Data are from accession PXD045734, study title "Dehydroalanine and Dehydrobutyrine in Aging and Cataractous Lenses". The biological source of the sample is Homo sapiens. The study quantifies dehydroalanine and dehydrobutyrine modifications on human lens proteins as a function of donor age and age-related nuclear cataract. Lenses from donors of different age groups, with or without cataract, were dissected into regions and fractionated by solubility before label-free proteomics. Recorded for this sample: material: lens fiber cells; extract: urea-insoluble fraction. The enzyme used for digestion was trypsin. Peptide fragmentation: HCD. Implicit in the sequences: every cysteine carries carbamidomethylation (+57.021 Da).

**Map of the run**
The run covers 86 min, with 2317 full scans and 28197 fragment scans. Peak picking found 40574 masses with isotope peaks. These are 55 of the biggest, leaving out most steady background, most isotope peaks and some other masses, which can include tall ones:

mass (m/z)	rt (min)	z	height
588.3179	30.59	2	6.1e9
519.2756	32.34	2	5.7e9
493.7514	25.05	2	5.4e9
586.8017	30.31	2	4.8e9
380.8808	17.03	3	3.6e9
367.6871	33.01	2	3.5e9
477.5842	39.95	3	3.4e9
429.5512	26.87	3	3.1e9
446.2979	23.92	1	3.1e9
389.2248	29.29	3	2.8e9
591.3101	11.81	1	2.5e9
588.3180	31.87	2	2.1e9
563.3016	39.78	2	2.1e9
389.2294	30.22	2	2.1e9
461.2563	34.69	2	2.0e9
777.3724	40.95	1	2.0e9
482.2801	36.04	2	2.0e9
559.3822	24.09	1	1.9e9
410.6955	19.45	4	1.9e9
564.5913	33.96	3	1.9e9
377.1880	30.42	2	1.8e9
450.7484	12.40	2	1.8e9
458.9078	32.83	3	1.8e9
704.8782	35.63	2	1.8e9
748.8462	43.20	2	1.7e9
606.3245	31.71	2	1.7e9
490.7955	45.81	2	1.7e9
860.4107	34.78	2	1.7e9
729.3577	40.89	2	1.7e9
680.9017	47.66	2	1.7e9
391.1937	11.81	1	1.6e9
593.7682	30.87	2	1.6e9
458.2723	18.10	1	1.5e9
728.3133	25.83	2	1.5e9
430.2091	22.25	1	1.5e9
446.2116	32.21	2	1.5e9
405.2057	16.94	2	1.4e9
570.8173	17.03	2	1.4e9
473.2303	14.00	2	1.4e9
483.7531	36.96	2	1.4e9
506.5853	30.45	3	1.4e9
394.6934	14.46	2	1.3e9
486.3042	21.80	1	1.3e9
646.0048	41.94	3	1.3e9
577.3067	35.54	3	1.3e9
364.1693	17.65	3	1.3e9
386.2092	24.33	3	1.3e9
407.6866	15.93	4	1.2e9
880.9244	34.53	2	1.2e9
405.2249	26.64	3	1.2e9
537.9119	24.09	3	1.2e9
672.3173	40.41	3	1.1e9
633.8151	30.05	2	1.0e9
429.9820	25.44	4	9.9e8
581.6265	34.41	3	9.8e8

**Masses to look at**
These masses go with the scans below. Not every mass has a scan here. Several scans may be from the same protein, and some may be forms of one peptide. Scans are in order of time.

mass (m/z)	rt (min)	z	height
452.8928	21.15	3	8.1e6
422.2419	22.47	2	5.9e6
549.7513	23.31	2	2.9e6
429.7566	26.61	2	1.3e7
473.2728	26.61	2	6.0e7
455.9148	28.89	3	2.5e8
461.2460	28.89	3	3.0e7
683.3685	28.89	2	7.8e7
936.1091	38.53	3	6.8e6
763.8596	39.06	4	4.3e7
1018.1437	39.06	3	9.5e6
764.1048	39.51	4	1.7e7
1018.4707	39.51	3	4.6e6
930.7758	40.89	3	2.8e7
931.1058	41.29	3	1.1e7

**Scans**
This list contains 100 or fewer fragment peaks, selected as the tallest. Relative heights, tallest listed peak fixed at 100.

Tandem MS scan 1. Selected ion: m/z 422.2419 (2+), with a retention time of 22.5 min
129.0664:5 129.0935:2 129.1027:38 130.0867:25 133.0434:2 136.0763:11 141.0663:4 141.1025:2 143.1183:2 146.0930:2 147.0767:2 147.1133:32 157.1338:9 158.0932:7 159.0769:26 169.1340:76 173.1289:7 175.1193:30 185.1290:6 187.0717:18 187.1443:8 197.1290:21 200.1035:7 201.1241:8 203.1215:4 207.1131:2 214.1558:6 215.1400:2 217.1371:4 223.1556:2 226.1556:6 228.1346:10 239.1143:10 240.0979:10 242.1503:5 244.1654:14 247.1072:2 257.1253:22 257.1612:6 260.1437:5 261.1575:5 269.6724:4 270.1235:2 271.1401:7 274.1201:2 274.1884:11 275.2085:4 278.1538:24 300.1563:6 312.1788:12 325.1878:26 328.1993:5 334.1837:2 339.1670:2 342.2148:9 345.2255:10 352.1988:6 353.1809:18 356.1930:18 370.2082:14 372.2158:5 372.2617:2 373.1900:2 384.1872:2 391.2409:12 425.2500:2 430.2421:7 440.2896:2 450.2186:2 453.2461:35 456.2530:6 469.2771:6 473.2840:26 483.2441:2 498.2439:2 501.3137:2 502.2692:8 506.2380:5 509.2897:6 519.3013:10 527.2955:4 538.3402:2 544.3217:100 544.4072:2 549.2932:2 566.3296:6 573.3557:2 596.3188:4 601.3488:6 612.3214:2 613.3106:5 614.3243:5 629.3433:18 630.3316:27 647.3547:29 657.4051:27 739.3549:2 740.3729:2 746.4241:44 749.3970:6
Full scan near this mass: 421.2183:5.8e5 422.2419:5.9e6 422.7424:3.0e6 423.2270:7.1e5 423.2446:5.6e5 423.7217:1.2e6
Fragment matches: 129.1027 y1-H2O; 130.0867 y1-NH3; 147.1133 y1; 169.1340 a2; 197.1290 b2; 260.1437 y2-H2O; 278.1538 y2; 325.1878 b3; 356.1930 internal VQQ; 370.2082 internal QQI; 373.1900 internal QIM; 391.2409 y3; 425.2500 a4; 453.2461 b4; 469.2771 internal VQQI; 502.2692 y4-NH3; 519.3013 y4; 566.3296 b5; 630.3316 y5-NH3; 647.3547 y5; 746.4241 y6
Top hit: PVQQIMK (high, 99%)

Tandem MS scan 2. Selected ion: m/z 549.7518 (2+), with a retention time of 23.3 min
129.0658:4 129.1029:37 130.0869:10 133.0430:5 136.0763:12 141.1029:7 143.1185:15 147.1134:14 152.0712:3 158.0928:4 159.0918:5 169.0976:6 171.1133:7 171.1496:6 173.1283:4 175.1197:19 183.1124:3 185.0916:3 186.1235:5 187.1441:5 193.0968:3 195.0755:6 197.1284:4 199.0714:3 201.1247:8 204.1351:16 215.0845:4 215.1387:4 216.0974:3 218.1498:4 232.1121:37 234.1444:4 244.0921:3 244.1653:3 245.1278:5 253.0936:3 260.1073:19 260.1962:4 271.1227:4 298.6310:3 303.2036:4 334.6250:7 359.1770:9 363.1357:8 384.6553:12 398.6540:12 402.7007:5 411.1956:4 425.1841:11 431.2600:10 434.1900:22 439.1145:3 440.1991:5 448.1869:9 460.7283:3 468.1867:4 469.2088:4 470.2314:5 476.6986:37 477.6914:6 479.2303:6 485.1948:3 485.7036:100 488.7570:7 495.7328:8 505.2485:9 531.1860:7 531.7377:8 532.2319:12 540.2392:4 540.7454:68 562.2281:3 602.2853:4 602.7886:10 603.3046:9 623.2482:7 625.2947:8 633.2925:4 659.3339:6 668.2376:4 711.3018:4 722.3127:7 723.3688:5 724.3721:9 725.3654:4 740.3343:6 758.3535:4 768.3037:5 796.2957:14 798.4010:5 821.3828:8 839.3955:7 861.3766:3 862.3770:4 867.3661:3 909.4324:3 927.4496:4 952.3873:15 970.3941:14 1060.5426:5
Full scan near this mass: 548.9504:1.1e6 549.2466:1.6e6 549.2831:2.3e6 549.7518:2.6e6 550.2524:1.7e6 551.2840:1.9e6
Fragment matches: 129.1029 y1-H2O; 130.0869 y1-NH3; 133.0430 a1; 147.1134 y1; 186.1235 y2-H2O; 204.1351 y2; 232.1121 a2; 260.1073 b2; 303.2036 y3; 359.1770 b3; 411.1956 y9-H2O(2+); 431.2600 y5; 460.7283 y10-H2O(2+); 540.7454 p-H2O(2+); 623.2482 y7-H2O; 668.2376 b6; 722.3127 y8-H2O; 740.3343 y8; 768.3037 a8; 796.2957 b8; 821.3828 y9-H2O; 839.3955 y9; 952.3873 b10
Top hit: CVVVGDGAVGK with a calcium ion in place of two protons (+37.947 Da) (unlocalised) (fairly high, 90%)

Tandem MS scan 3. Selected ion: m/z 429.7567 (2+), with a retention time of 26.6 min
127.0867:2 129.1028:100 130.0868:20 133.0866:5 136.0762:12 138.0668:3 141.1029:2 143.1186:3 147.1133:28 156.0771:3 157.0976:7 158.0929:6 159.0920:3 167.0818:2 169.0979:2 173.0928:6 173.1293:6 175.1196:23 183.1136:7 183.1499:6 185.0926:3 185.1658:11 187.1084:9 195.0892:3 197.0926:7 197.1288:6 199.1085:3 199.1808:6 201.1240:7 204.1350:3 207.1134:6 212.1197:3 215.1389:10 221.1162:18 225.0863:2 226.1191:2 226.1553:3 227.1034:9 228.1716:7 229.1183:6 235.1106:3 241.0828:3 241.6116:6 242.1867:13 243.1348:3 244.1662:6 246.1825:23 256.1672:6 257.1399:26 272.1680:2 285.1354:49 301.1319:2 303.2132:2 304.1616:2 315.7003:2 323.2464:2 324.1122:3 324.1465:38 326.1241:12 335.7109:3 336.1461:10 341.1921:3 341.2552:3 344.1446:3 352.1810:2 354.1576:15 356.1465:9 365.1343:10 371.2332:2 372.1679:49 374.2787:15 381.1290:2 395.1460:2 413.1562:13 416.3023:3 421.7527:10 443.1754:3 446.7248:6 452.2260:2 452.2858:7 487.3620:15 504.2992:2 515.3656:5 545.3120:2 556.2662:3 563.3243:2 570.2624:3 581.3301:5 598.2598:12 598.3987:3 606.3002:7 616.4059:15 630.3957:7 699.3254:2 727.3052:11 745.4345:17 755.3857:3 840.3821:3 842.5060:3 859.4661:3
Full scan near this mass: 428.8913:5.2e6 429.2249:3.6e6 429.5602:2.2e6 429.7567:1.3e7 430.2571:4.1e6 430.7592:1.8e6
Fragment matches: 158.0929 y1-NH3; 175.1196 y1; 201.1240 a2; 229.1183 b2; 303.2132 y2; 315.7003 y5(2+); 344.1446 b3; 416.3023 y3; 515.3656 y4; 630.3957 y5
Top hit: LDDVIKR (medium, 75%)

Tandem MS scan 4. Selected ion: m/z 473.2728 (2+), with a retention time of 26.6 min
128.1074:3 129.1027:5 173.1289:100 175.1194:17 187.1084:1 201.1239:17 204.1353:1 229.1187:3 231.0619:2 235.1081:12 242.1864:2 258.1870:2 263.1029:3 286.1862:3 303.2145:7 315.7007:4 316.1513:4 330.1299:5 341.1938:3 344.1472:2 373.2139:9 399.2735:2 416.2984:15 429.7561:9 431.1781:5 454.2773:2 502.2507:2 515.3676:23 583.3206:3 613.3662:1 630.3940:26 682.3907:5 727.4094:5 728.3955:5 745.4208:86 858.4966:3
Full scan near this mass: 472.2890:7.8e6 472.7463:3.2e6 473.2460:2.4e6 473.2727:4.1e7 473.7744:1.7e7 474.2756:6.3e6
Fragment matches: 173.1289 a2; 175.1194 y1; 201.1239 b2; 229.1187 internal LD; 231.0619 internal DD; 242.1864 internal IK; 258.1870 y4(2+); 286.1862 y2-NH3; 303.2145 y2; 315.7007 y5(2+); 316.1513 b3; 330.1299 internal DDV; 344.1472 internal LDD; 373.2139 y6(2+); 399.2735 y3-NH3; 416.2984 y3; 429.7561 y7(2+); 431.1781 b4; 515.3676 y4; 613.3662 y5-NH3; 630.3940 y5; 727.4094 y6-H2O; 728.3955 y6-NH3; 745.4208 y6
Top hit: SLDDVIKR (high, 99%)

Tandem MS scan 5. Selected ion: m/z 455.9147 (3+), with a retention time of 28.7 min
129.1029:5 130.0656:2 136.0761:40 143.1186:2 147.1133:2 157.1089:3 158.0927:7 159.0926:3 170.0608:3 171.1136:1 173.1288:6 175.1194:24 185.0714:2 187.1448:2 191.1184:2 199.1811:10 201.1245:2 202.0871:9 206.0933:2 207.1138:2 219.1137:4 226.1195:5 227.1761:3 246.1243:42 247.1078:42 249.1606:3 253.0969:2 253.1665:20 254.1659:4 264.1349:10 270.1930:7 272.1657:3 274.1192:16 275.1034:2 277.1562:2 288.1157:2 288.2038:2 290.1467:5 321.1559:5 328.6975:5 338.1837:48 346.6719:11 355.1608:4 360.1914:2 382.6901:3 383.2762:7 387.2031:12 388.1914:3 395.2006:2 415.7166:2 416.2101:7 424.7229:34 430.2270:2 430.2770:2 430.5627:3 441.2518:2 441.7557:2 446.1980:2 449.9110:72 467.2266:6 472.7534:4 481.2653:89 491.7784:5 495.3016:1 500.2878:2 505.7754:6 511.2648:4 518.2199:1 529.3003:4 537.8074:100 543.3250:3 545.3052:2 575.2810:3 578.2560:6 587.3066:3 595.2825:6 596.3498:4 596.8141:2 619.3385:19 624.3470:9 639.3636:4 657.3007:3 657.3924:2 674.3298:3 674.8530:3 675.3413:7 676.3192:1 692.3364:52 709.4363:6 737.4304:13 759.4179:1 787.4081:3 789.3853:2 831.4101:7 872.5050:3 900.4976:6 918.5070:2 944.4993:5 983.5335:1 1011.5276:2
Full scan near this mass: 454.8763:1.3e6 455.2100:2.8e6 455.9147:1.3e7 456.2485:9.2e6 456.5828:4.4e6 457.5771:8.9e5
Fragment matches: 136.0761 Imm-Y; 157.1089 y1-H2O; 158.0927 y1-NH3; 175.1194 y1; 199.1811 internal LL-CO; 226.1195 internal PQ; 227.1761 internal LL; 249.1606 internal YL-CO; 264.1349 a2; 270.1930 internal LR; 274.1192 b2-H2O; 275.1034 b2-NH3; 277.1562 internal YL; 321.1559 y2-NH3; 328.6975 b5-H2O(2+); 338.1837 y2; 346.6719 y5(2+); 355.1608 internal PQE; 383.2762 internal LLR; 387.2031 b3-H2O; 388.1914 b3-NH3; 415.7166 y6-H2O(2+); 416.2101 y6-NH3(2+); 424.7229 y6(2+); 441.2518 b7-H2O(2+); 441.7557 b7-H2O(2+) isotope; 449.9110 p-H2O(3+); 467.2266 y3; 472.7534 y7-NH3(2+); 481.2653 y7(2+); 495.3016 internal LRPQ; 500.2878 b4-H2O; 505.7754 b8-H2O(2+); 511.2648 internal RPQE; 537.8074 y8(2+); 578.2560 y4-NH3; 587.3066 b9-H2O(2+); 595.2825 y4; 619.3385 y9(2+); 674.3298 y5-H2O; 692.3364 y5; 831.4101 y6-NH3; 944.4993 y7-NH3; 1011.5276 b8-NH3
Top hit: QYLLRPQEYR (high, 99%)

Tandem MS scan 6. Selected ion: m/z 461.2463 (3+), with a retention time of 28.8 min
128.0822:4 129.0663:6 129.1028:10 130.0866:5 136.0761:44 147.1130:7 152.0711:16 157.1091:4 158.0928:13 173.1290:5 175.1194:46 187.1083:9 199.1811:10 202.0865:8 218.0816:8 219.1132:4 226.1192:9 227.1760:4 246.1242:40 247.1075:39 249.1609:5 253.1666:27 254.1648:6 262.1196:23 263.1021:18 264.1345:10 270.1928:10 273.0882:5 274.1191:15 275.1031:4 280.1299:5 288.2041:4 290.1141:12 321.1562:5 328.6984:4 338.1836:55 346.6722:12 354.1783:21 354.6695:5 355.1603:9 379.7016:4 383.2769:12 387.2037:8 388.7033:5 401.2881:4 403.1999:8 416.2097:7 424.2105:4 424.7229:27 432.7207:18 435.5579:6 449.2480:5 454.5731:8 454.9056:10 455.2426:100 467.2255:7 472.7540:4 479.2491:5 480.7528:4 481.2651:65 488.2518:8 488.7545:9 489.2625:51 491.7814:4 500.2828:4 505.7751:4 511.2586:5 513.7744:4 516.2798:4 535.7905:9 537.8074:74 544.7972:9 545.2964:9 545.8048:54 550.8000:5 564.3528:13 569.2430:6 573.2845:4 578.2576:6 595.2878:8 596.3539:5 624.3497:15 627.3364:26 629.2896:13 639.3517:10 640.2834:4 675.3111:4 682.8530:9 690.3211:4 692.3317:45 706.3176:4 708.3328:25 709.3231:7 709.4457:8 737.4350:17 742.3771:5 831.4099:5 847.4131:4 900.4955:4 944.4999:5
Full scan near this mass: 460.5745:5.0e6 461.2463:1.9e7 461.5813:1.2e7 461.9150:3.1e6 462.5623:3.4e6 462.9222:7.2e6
Against scan 5, this peptide measures about 15.99 Da heavier. Shared peaks include that scan's y1, y2, y3 and y4. Moved by the same mass, divided by the ion's charge: that scan's y5 to 708.3328, y5(2+) to 354.6695, y6(2+) to 432.7207, y7(2+) to 489.2625, y8(2+) to 545.8048.
Fragment matches: 136.0761 Imm-Y; 157.1091 y1-H2O; 158.0928 y1-NH3; 175.1194 y1; 264.1345 a2; 274.1191 b2-H2O; 275.1031 b2-NH3; 321.1562 y2-NH3; 328.6984 b5-H2O(2+); 338.1836 y2; 354.6695 y5(2+); 383.2769 internal LLR; 387.2037 b3-H2O; 424.2105 y6-NH3(2+); 432.7207 y6(2+); 449.2480 b7-H2O(2+); 455.2426 p-H2O(3+); 467.2255 y3; 480.7528 y7-NH3(2+); 489.2625 y7(2+); 500.2828 b4-H2O; 513.7744 b8-H2O(2+); 545.8048 y8(2+); 578.2576 y4-NH3; 595.2878 y4; 627.3364 y9(2+); 690.3211 y5-H2O; 708.3328 y5; 847.4131 y6-NH3
Top hit: QYLLRP(+15.99)QEYR (medium, 65%)

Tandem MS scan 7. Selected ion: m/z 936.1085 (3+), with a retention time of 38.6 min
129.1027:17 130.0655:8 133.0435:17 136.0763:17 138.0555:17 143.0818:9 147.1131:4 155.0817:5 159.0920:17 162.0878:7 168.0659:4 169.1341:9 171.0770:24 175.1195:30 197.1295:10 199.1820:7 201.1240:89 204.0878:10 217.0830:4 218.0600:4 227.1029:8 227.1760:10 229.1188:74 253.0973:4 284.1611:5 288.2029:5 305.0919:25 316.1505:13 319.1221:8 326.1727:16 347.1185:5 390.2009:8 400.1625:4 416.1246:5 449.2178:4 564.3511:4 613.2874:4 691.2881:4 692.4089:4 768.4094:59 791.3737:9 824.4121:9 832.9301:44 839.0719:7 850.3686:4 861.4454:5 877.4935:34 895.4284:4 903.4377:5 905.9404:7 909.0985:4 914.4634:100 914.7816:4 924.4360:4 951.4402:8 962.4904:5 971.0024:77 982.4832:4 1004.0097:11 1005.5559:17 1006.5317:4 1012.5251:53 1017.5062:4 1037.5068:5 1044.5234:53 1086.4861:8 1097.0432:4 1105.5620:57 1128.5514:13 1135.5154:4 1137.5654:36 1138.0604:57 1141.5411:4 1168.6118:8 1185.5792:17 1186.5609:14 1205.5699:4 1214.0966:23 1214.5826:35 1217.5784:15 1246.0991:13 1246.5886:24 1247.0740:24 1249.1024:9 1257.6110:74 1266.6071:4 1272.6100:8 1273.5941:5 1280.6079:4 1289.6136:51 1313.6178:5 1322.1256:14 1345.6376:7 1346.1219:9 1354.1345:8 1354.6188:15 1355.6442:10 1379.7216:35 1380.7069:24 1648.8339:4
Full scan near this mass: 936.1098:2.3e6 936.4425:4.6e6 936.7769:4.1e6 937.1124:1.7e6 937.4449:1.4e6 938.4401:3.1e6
Fragment matches: 133.0435 Imm-C(cam); 136.0763 Imm-Y; 159.0920 Imm-W; 175.1195 y1; 199.1820 internal LL-CO; 201.1240 a2; 217.0830 internal ES; 218.0600 internal GC; 227.1760 internal LL; 229.1188 b2; 288.2029 y2; 305.0919 internal SGC; 316.1505 b3; 319.1221 internal CW-CO; 347.1185 internal CW; 449.2178 internal YER; 564.3511 y4; 692.4089 y5; 768.4094 y12(2+); 824.4121 y13-NH3(2+); 832.9301 y13(2+); 877.4935 y7; 905.9404 y14-NH3(2+); 914.4634 y14(2+); 914.7816 p-CH4SO(3+); 962.4904 y15-NH3(2+); 971.0024 y15(2+); 1005.5559 y8; 1012.5251 y16-CH4SO(2+); 1044.5234 y16(2+); 1105.5620 y17-CH4SO(2+); 1128.5514 y17-H2O(2+); 1137.5654 y17(2+); 1138.0604 y17(2+) isotope; 1168.6118 y9; 1185.5792 y18-CH4SO(2+); 1214.0966 y19-CH4SO(2+); 1217.5784 y18(2+); 1246.0991 y19(2+); 1257.6110 y20-CH4SO(2+); 1280.6079 y20-H2O(2+); 1289.6136 y20(2+); 1322.1256 y21-CH4SO(2+); 1354.1345 y21(2+); 1379.7216 y11
Top hit: VESGCWM(+15.99)LYERPNYQGQQYLLR (high, 99%)

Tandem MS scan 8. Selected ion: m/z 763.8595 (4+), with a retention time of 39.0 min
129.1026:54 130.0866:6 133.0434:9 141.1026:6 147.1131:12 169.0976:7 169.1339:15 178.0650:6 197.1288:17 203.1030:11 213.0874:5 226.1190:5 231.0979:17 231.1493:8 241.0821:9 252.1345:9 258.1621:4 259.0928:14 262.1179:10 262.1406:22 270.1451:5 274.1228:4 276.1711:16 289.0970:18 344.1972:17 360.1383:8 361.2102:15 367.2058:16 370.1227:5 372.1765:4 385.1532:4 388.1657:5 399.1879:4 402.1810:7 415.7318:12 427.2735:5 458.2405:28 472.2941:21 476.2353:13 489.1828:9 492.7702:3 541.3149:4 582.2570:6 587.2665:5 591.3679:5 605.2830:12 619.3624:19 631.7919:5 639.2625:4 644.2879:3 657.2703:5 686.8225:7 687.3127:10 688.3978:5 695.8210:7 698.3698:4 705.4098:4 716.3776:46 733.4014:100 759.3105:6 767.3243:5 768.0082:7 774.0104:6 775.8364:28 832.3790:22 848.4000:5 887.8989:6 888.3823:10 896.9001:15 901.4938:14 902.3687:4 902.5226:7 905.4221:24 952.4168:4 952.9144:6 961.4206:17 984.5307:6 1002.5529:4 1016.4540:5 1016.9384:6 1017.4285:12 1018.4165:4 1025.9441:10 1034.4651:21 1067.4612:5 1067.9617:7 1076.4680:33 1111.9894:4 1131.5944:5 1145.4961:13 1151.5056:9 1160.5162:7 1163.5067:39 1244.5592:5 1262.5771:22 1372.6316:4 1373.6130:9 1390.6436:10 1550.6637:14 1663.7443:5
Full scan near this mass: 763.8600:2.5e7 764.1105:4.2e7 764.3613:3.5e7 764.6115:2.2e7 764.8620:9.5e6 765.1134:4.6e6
Fragment matches: 129.1026 y1-H2O; 130.0866 y1-NH3; 133.0434 Imm-C(cam); 141.1026 internal PA-CO; 147.1131 y1; 169.0976 internal PA; 169.1339 internal PV-CO; 197.1288 internal PV; 203.1030 internal TE-CO; 213.0874 internal TE-H2O; 231.0979 internal TE; 241.0821 internal EE-H2O; 252.1345 internal PAT-H2O; 258.1621 b2-H2O; 259.0928 internal EE; 262.1179 internal FN; 262.1406 y2; 270.1451 internal PAT; 274.1228 internal LC; 276.1711 b2; 289.0970 internal CQ; 344.1972 internal FPV; 360.1383 internal TEE; 361.2102 y3; 367.2058 b6(2+); 372.1765 internal EEL; 388.1657 internal CQV; 399.1879 internal PATE; 402.1810 internal LCQ; 415.7318 b7(2+); 458.2405 internal PVFN; 472.2941 b4; 476.2353 y4; 489.1828 internal TEEE; 492.7702 b9-H2O(2+); 582.2570 y10(2+); 587.2665 y5-H2O; 591.3679 a5; 605.2830 y5; 619.3624 b5; 631.7919 y11(2+); 657.2703 internal PATEEE; 686.8225 b12-NH3(2+); 687.3127 y12-NH3(2+); 695.8210 y12(2+); 705.4098 a6; 716.3776 b6-NH3; 733.4014 b6; 767.3243 y13-NH3(2+); 774.0104 y20(3+); 775.8364 y13(2+); 832.3790 y14(2+); 848.4000 y7; 887.8989 y15-H2O(2+); 896.9001 y15(2+); 901.4938 b8; 905.4221 y8; 952.4168 y16-H2O(2+); 952.9144 y16-NH3(2+); 961.4206 y16(2+); 984.5307 b9-H2O; 1016.4540 y9-H2O; 1016.9384 y17-H2O(2+); 1025.9441 y17(2+); 1034.4651 y9; 1067.4612 y18-H2O(2+); 1067.9617 y18-NH3(2+); 1076.4680 y18(2+); 1111.9894 y19(2+); 1131.5944 b10; 1145.4961 y10-H2O; 1163.5067 y10; 1244.5592 y11-H2O; 1262.5771 y11; 1372.6316 b12-NH3; 1373.6130 y12-NH3; 1390.6436 y12; 1550.6637 y13; 1663.7443 y14
Top hit: KFPVFNPATEEELCQVEEGDKEDVDK (high, 99%)

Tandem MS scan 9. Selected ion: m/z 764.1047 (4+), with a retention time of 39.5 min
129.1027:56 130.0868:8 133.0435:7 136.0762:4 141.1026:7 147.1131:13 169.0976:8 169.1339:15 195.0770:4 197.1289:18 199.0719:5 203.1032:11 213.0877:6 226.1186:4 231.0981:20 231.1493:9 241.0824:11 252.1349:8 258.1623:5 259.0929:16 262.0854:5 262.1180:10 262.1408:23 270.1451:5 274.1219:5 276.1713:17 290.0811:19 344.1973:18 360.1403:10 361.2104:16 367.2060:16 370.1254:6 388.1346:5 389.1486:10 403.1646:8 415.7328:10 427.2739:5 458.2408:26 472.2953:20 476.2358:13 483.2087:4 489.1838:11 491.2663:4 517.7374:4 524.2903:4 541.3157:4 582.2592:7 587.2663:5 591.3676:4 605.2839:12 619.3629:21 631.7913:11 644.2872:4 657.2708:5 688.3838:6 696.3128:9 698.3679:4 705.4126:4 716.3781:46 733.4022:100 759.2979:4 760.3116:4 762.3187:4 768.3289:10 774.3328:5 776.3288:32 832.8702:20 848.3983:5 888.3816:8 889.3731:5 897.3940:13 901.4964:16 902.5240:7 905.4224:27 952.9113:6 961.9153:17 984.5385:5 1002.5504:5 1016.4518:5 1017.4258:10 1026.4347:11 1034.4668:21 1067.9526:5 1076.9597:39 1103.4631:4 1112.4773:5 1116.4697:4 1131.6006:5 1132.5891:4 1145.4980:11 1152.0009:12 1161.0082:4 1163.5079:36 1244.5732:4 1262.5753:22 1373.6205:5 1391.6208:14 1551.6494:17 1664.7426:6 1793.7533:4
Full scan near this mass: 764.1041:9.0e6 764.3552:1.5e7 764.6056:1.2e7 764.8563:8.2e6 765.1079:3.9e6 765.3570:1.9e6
Compared with scan 8, this peptide measures about 0.98 Da heavier. The peaks in common include that scan's y5, y7, y8, y9, y10, y10(2+), y11 and y11(2+). Shifted by that mass, divided by the ion's charge: scan 8's y12 to 1391.6208, y12(2+) to 696.3128, y13 to 1551.6494, y13(2+) to 776.3288, y14 to 1664.7426.
Fragment matches: 129.1027 y1-H2O; 130.0868 y1-NH3; 133.0435 Imm-C(cam); 141.1026 internal PA-CO; 147.1131 y1; 169.0976 internal PA; 169.1339 internal PV-CO; 197.1289 internal PV; 203.1032 internal TE-CO; 213.0877 internal TE-H2O; 231.0981 internal TE; 241.0824 internal EE-H2O; 252.1349 internal PAT-H2O; 258.1623 b2-H2O; 259.0929 internal EE; 262.0854 internal CQ(+0.98)-CO; 262.1180 internal FN; 262.1408 y2; 270.1451 internal PAT; 274.1219 internal LC; 276.1713 b2; 290.0811 internal CQ(+0.98); 344.1973 internal FPV; 360.1403 internal TEE; 361.2104 y3; 367.2060 b6(2+); 370.1254 internal EEE-H2O; 388.1346 internal EEE; 389.1486 internal CQ(+0.98)V; 403.1646 internal ELC; 415.7328 b7(2+); 458.2408 internal PVFN; 472.2953 b4; 476.2358 y4; 489.1838 internal TEEE; 491.2663 internal FPVF; 517.7374 y9(2+); 582.2592 y10(2+); 587.2663 y5-H2O; 591.3676 a5; 605.2839 y5; 619.3629 b5; 631.7913 y11(2+); 657.2708 internal PATEEE; 696.3128 y12(2+); 705.4126 a6; 716.3781 b6-NH3; 733.4022 b6; 774.3328 y20(3+); 776.3288 y13(2+); 832.8702 y14(2+); 848.3983 y7; 897.3940 y15(2+); 901.4964 b8; 905.4224 y8; 952.9113 y16-H2O(2+); 961.9153 y16(2+); 984.5385 b9-H2O; 1002.5504 b9; 1016.4518 y9-H2O; 1026.4347 y17(2+); 1034.4668 y9; 1067.9526 y18-H2O(2+); 1076.9597 y18(2+); 1103.4631 y19-H2O(2+); 1112.4773 y19(2+); 1145.4980 y10-H2O; 1161.0082 b20(2+); 1163.5079 y10; 1244.5732 y11-H2O; 1262.5753 y11; 1373.6205 y12-H2O; 1391.6208 y12; 1551.6494 y13; 1664.7426 y14
Top hit: KFPVFNPATEEELCQ(+0.98)VEEGDKEDVDK (high, 99%)

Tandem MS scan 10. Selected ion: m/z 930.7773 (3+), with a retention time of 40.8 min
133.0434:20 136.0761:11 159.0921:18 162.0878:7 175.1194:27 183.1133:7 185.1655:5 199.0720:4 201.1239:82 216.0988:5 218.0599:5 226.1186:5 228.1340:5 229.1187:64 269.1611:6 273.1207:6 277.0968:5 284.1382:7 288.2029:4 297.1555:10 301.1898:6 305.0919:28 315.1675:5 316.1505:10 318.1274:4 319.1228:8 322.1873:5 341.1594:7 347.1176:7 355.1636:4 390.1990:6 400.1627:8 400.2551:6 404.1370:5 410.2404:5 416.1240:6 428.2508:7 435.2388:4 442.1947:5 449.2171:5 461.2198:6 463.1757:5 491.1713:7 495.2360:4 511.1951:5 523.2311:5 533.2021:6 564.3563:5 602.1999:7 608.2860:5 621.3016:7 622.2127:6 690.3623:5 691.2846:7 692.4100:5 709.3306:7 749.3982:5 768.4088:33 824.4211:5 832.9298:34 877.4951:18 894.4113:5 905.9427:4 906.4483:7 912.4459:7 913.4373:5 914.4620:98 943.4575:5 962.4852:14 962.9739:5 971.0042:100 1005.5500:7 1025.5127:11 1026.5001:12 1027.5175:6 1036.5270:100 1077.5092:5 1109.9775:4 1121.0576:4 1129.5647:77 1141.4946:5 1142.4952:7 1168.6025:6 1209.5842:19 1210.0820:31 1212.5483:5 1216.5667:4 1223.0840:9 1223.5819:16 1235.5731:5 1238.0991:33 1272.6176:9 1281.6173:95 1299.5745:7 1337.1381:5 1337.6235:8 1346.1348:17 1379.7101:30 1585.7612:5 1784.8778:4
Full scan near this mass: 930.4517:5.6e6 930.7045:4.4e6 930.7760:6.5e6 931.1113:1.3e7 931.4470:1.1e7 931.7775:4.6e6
Against scan 7, this peptide measures about 15.99 Da lighter. The peaks in common include scan 7's y7, y8, y9, y11, y12(2+), y13(2+), y14(2+) and y15(2+). Shifted by that mass, divided by the ion's charge: that scan's y16(2+) to 1036.5270, y17(2+) to 1129.5647, y18(2+) to 1209.5842, y19(2+) to 1238.0991, y20(2+) to 1281.6173.
Fragment matches: 133.0434 Imm-C(cam); 136.0761 Imm-Y; 159.0921 Imm-W; 175.1194 y1; 201.1239 a2; 218.0599 internal GC; 229.1187 b2; 288.2029 y2; 305.0919 internal SGC; 316.1505 b3; 318.1274 internal WM; 319.1228 internal CW-CO; 347.1176 internal CW; 355.1636 b4-H2O; 404.1370 internal GCW; 449.2171 internal YER; 491.1713 internal SGCW; 533.2021 b5; 564.3563 y4; 690.3623 y11(2+); 692.4100 y5; 768.4088 y12(2+); 824.4211 y13-NH3(2+); 832.9298 y13(2+); 877.4951 y7; 905.9427 y14-NH3(2+); 906.4483 y14-NH3(2+) isotope; 914.4620 y14(2+); 962.4852 y15-NH3(2+); 971.0042 y15(2+); 1005.5500 y8; 1027.5175 y16-H2O(2+); 1036.5270 y16(2+); 1121.0576 y17-NH3(2+); 1129.5647 y17(2+); 1168.6025 y9; 1209.5842 y18(2+); 1210.0820 y18(2+) isotope; 1238.0991 y19(2+); 1281.6173 y20(2+); 1337.1381 y21-H2O(2+); 1337.6235 y21-NH3(2+); 1346.1348 y21(2+); 1379.7101 y11
Top hit: VESGCWMLYERPNYQGQQYLLR (high, 99%)

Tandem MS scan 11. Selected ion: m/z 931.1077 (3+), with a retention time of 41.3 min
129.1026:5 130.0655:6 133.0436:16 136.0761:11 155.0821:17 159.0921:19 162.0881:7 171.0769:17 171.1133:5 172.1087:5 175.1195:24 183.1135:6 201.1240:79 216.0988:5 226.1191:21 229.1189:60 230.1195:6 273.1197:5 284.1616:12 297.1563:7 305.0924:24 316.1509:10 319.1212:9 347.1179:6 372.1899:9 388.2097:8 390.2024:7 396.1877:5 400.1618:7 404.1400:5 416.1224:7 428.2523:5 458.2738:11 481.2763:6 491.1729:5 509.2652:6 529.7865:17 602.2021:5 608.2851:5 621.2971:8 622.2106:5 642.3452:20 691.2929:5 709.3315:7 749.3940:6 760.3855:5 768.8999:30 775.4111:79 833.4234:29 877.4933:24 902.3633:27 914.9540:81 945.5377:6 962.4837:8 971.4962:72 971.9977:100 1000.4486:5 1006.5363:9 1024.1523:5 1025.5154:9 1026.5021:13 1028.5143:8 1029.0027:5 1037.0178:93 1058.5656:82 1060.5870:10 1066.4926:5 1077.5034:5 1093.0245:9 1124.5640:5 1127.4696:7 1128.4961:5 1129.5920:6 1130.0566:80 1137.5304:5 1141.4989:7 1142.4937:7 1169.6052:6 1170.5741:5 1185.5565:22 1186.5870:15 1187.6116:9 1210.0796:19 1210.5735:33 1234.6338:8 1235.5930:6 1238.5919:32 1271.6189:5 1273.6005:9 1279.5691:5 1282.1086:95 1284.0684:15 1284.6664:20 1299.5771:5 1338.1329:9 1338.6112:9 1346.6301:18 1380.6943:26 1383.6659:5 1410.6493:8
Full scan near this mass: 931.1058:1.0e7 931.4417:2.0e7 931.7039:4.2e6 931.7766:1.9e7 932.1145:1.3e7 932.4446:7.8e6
Against scan 10, this peptide measures about 0.99 Da heavier. Recurring here: that scan's b2, b3, y1 and y7. Moved by the same mass, divided by the ion's charge: scan 10's y8 to 1006.5363, y9 to 1169.6052, y11 to 1380.6943, y12(2+) to 768.8999, y13(2+) to 833.4234.
Fragment matches: 133.0436 Imm-C(cam); 136.0761 Imm-Y; 159.0921 Imm-W; 175.1195 y1; 201.1240 a2; 229.1189 b2; 230.1195 b2 isotope; 305.0924 internal SGC; 316.1509 b3; 319.1212 internal CW-CO; 347.1179 internal CW; 404.1400 internal GCW; 491.1729 internal SGCW; 760.3855 y12-NH3(2+); 768.8999 y12(2+); 833.4234 y13(2+); 877.4933 y7; 914.9540 y14(2+); 962.4837 y15-H2O(2+); 971.4962 y15(2+); 971.9977 y15(2+) isotope; 1006.5363 y8; 1028.5143 y16-NH3(2+); 1037.0178 y16(2+); 1130.0566 y17(2+); 1169.6052 y9; 1210.0796 y18(2+); 1210.5735 y18(2+) isotope; 1238.5919 y19(2+); 1282.1086 y20(2+); 1346.6301 y21(2+); 1380.6943 y11
Top hit: VESGCWMLYERPNYQ(+0.98)GQQYLLR (high, 98%)

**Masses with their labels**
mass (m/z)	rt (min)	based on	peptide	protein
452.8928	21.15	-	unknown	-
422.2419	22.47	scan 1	PVQQIMK	ALDH1A1
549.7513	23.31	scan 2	CVVVGDGAVGK with a calcium ion in place of two protons (+37.947 Da) (unlocalised)	RAC1 (or a close relative)
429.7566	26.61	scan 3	LDDVIKR (uncertain)	ALDH1A1 (or a close relative), if the peptide is right
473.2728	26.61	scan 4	SLDDVIKR	ALDH1A1
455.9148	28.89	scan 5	QYLLRPQEYR	CRYGC
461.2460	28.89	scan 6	QYLLRP(+15.99)QEYR (uncertain)	CRYGC, if the peptide is right
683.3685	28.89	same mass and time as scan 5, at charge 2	QYLLRPQEYR	CRYGC
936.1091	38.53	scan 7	VESGCWM(+15.99)LYERPNYQGQQYLLR	CRYGC
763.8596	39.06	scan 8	KFPVFNPATEEELCQVEEGDKEDVDK	ALDH1A1
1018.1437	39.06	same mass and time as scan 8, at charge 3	KFPVFNPATEEELCQVEEGDKEDVDK	ALDH1A1
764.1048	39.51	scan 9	KFPVFNPATEEELCQ(+0.98)VEEGDKEDVDK	ALDH1A1
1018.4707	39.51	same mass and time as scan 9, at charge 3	KFPVFNPATEEELCQ(+0.98)VEEGDKEDVDK	ALDH1A1
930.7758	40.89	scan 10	VESGCWMLYERPNYQGQQYLLR	CRYGC
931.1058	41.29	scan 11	VESGCWMLYERPNYQ(+0.98)GQQYLLR	CRYGC

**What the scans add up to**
- Scans 1, 4, 8 and 9: 3 peptides of Aldehyde dehydrogenase 1A1 (ALDH1A1, P00352). These scans cover residues 37-62, 404-410 and 413-420 of its 501 residues. Scan 3 may belong here too.
- Scans 5, 7, 10 and 11: 2 peptides of Gamma-crystallin C (CRYGC, P07315). These scans cover residues 38-59 and 143-152 of its 174 residues. Scan 6 may belong here too.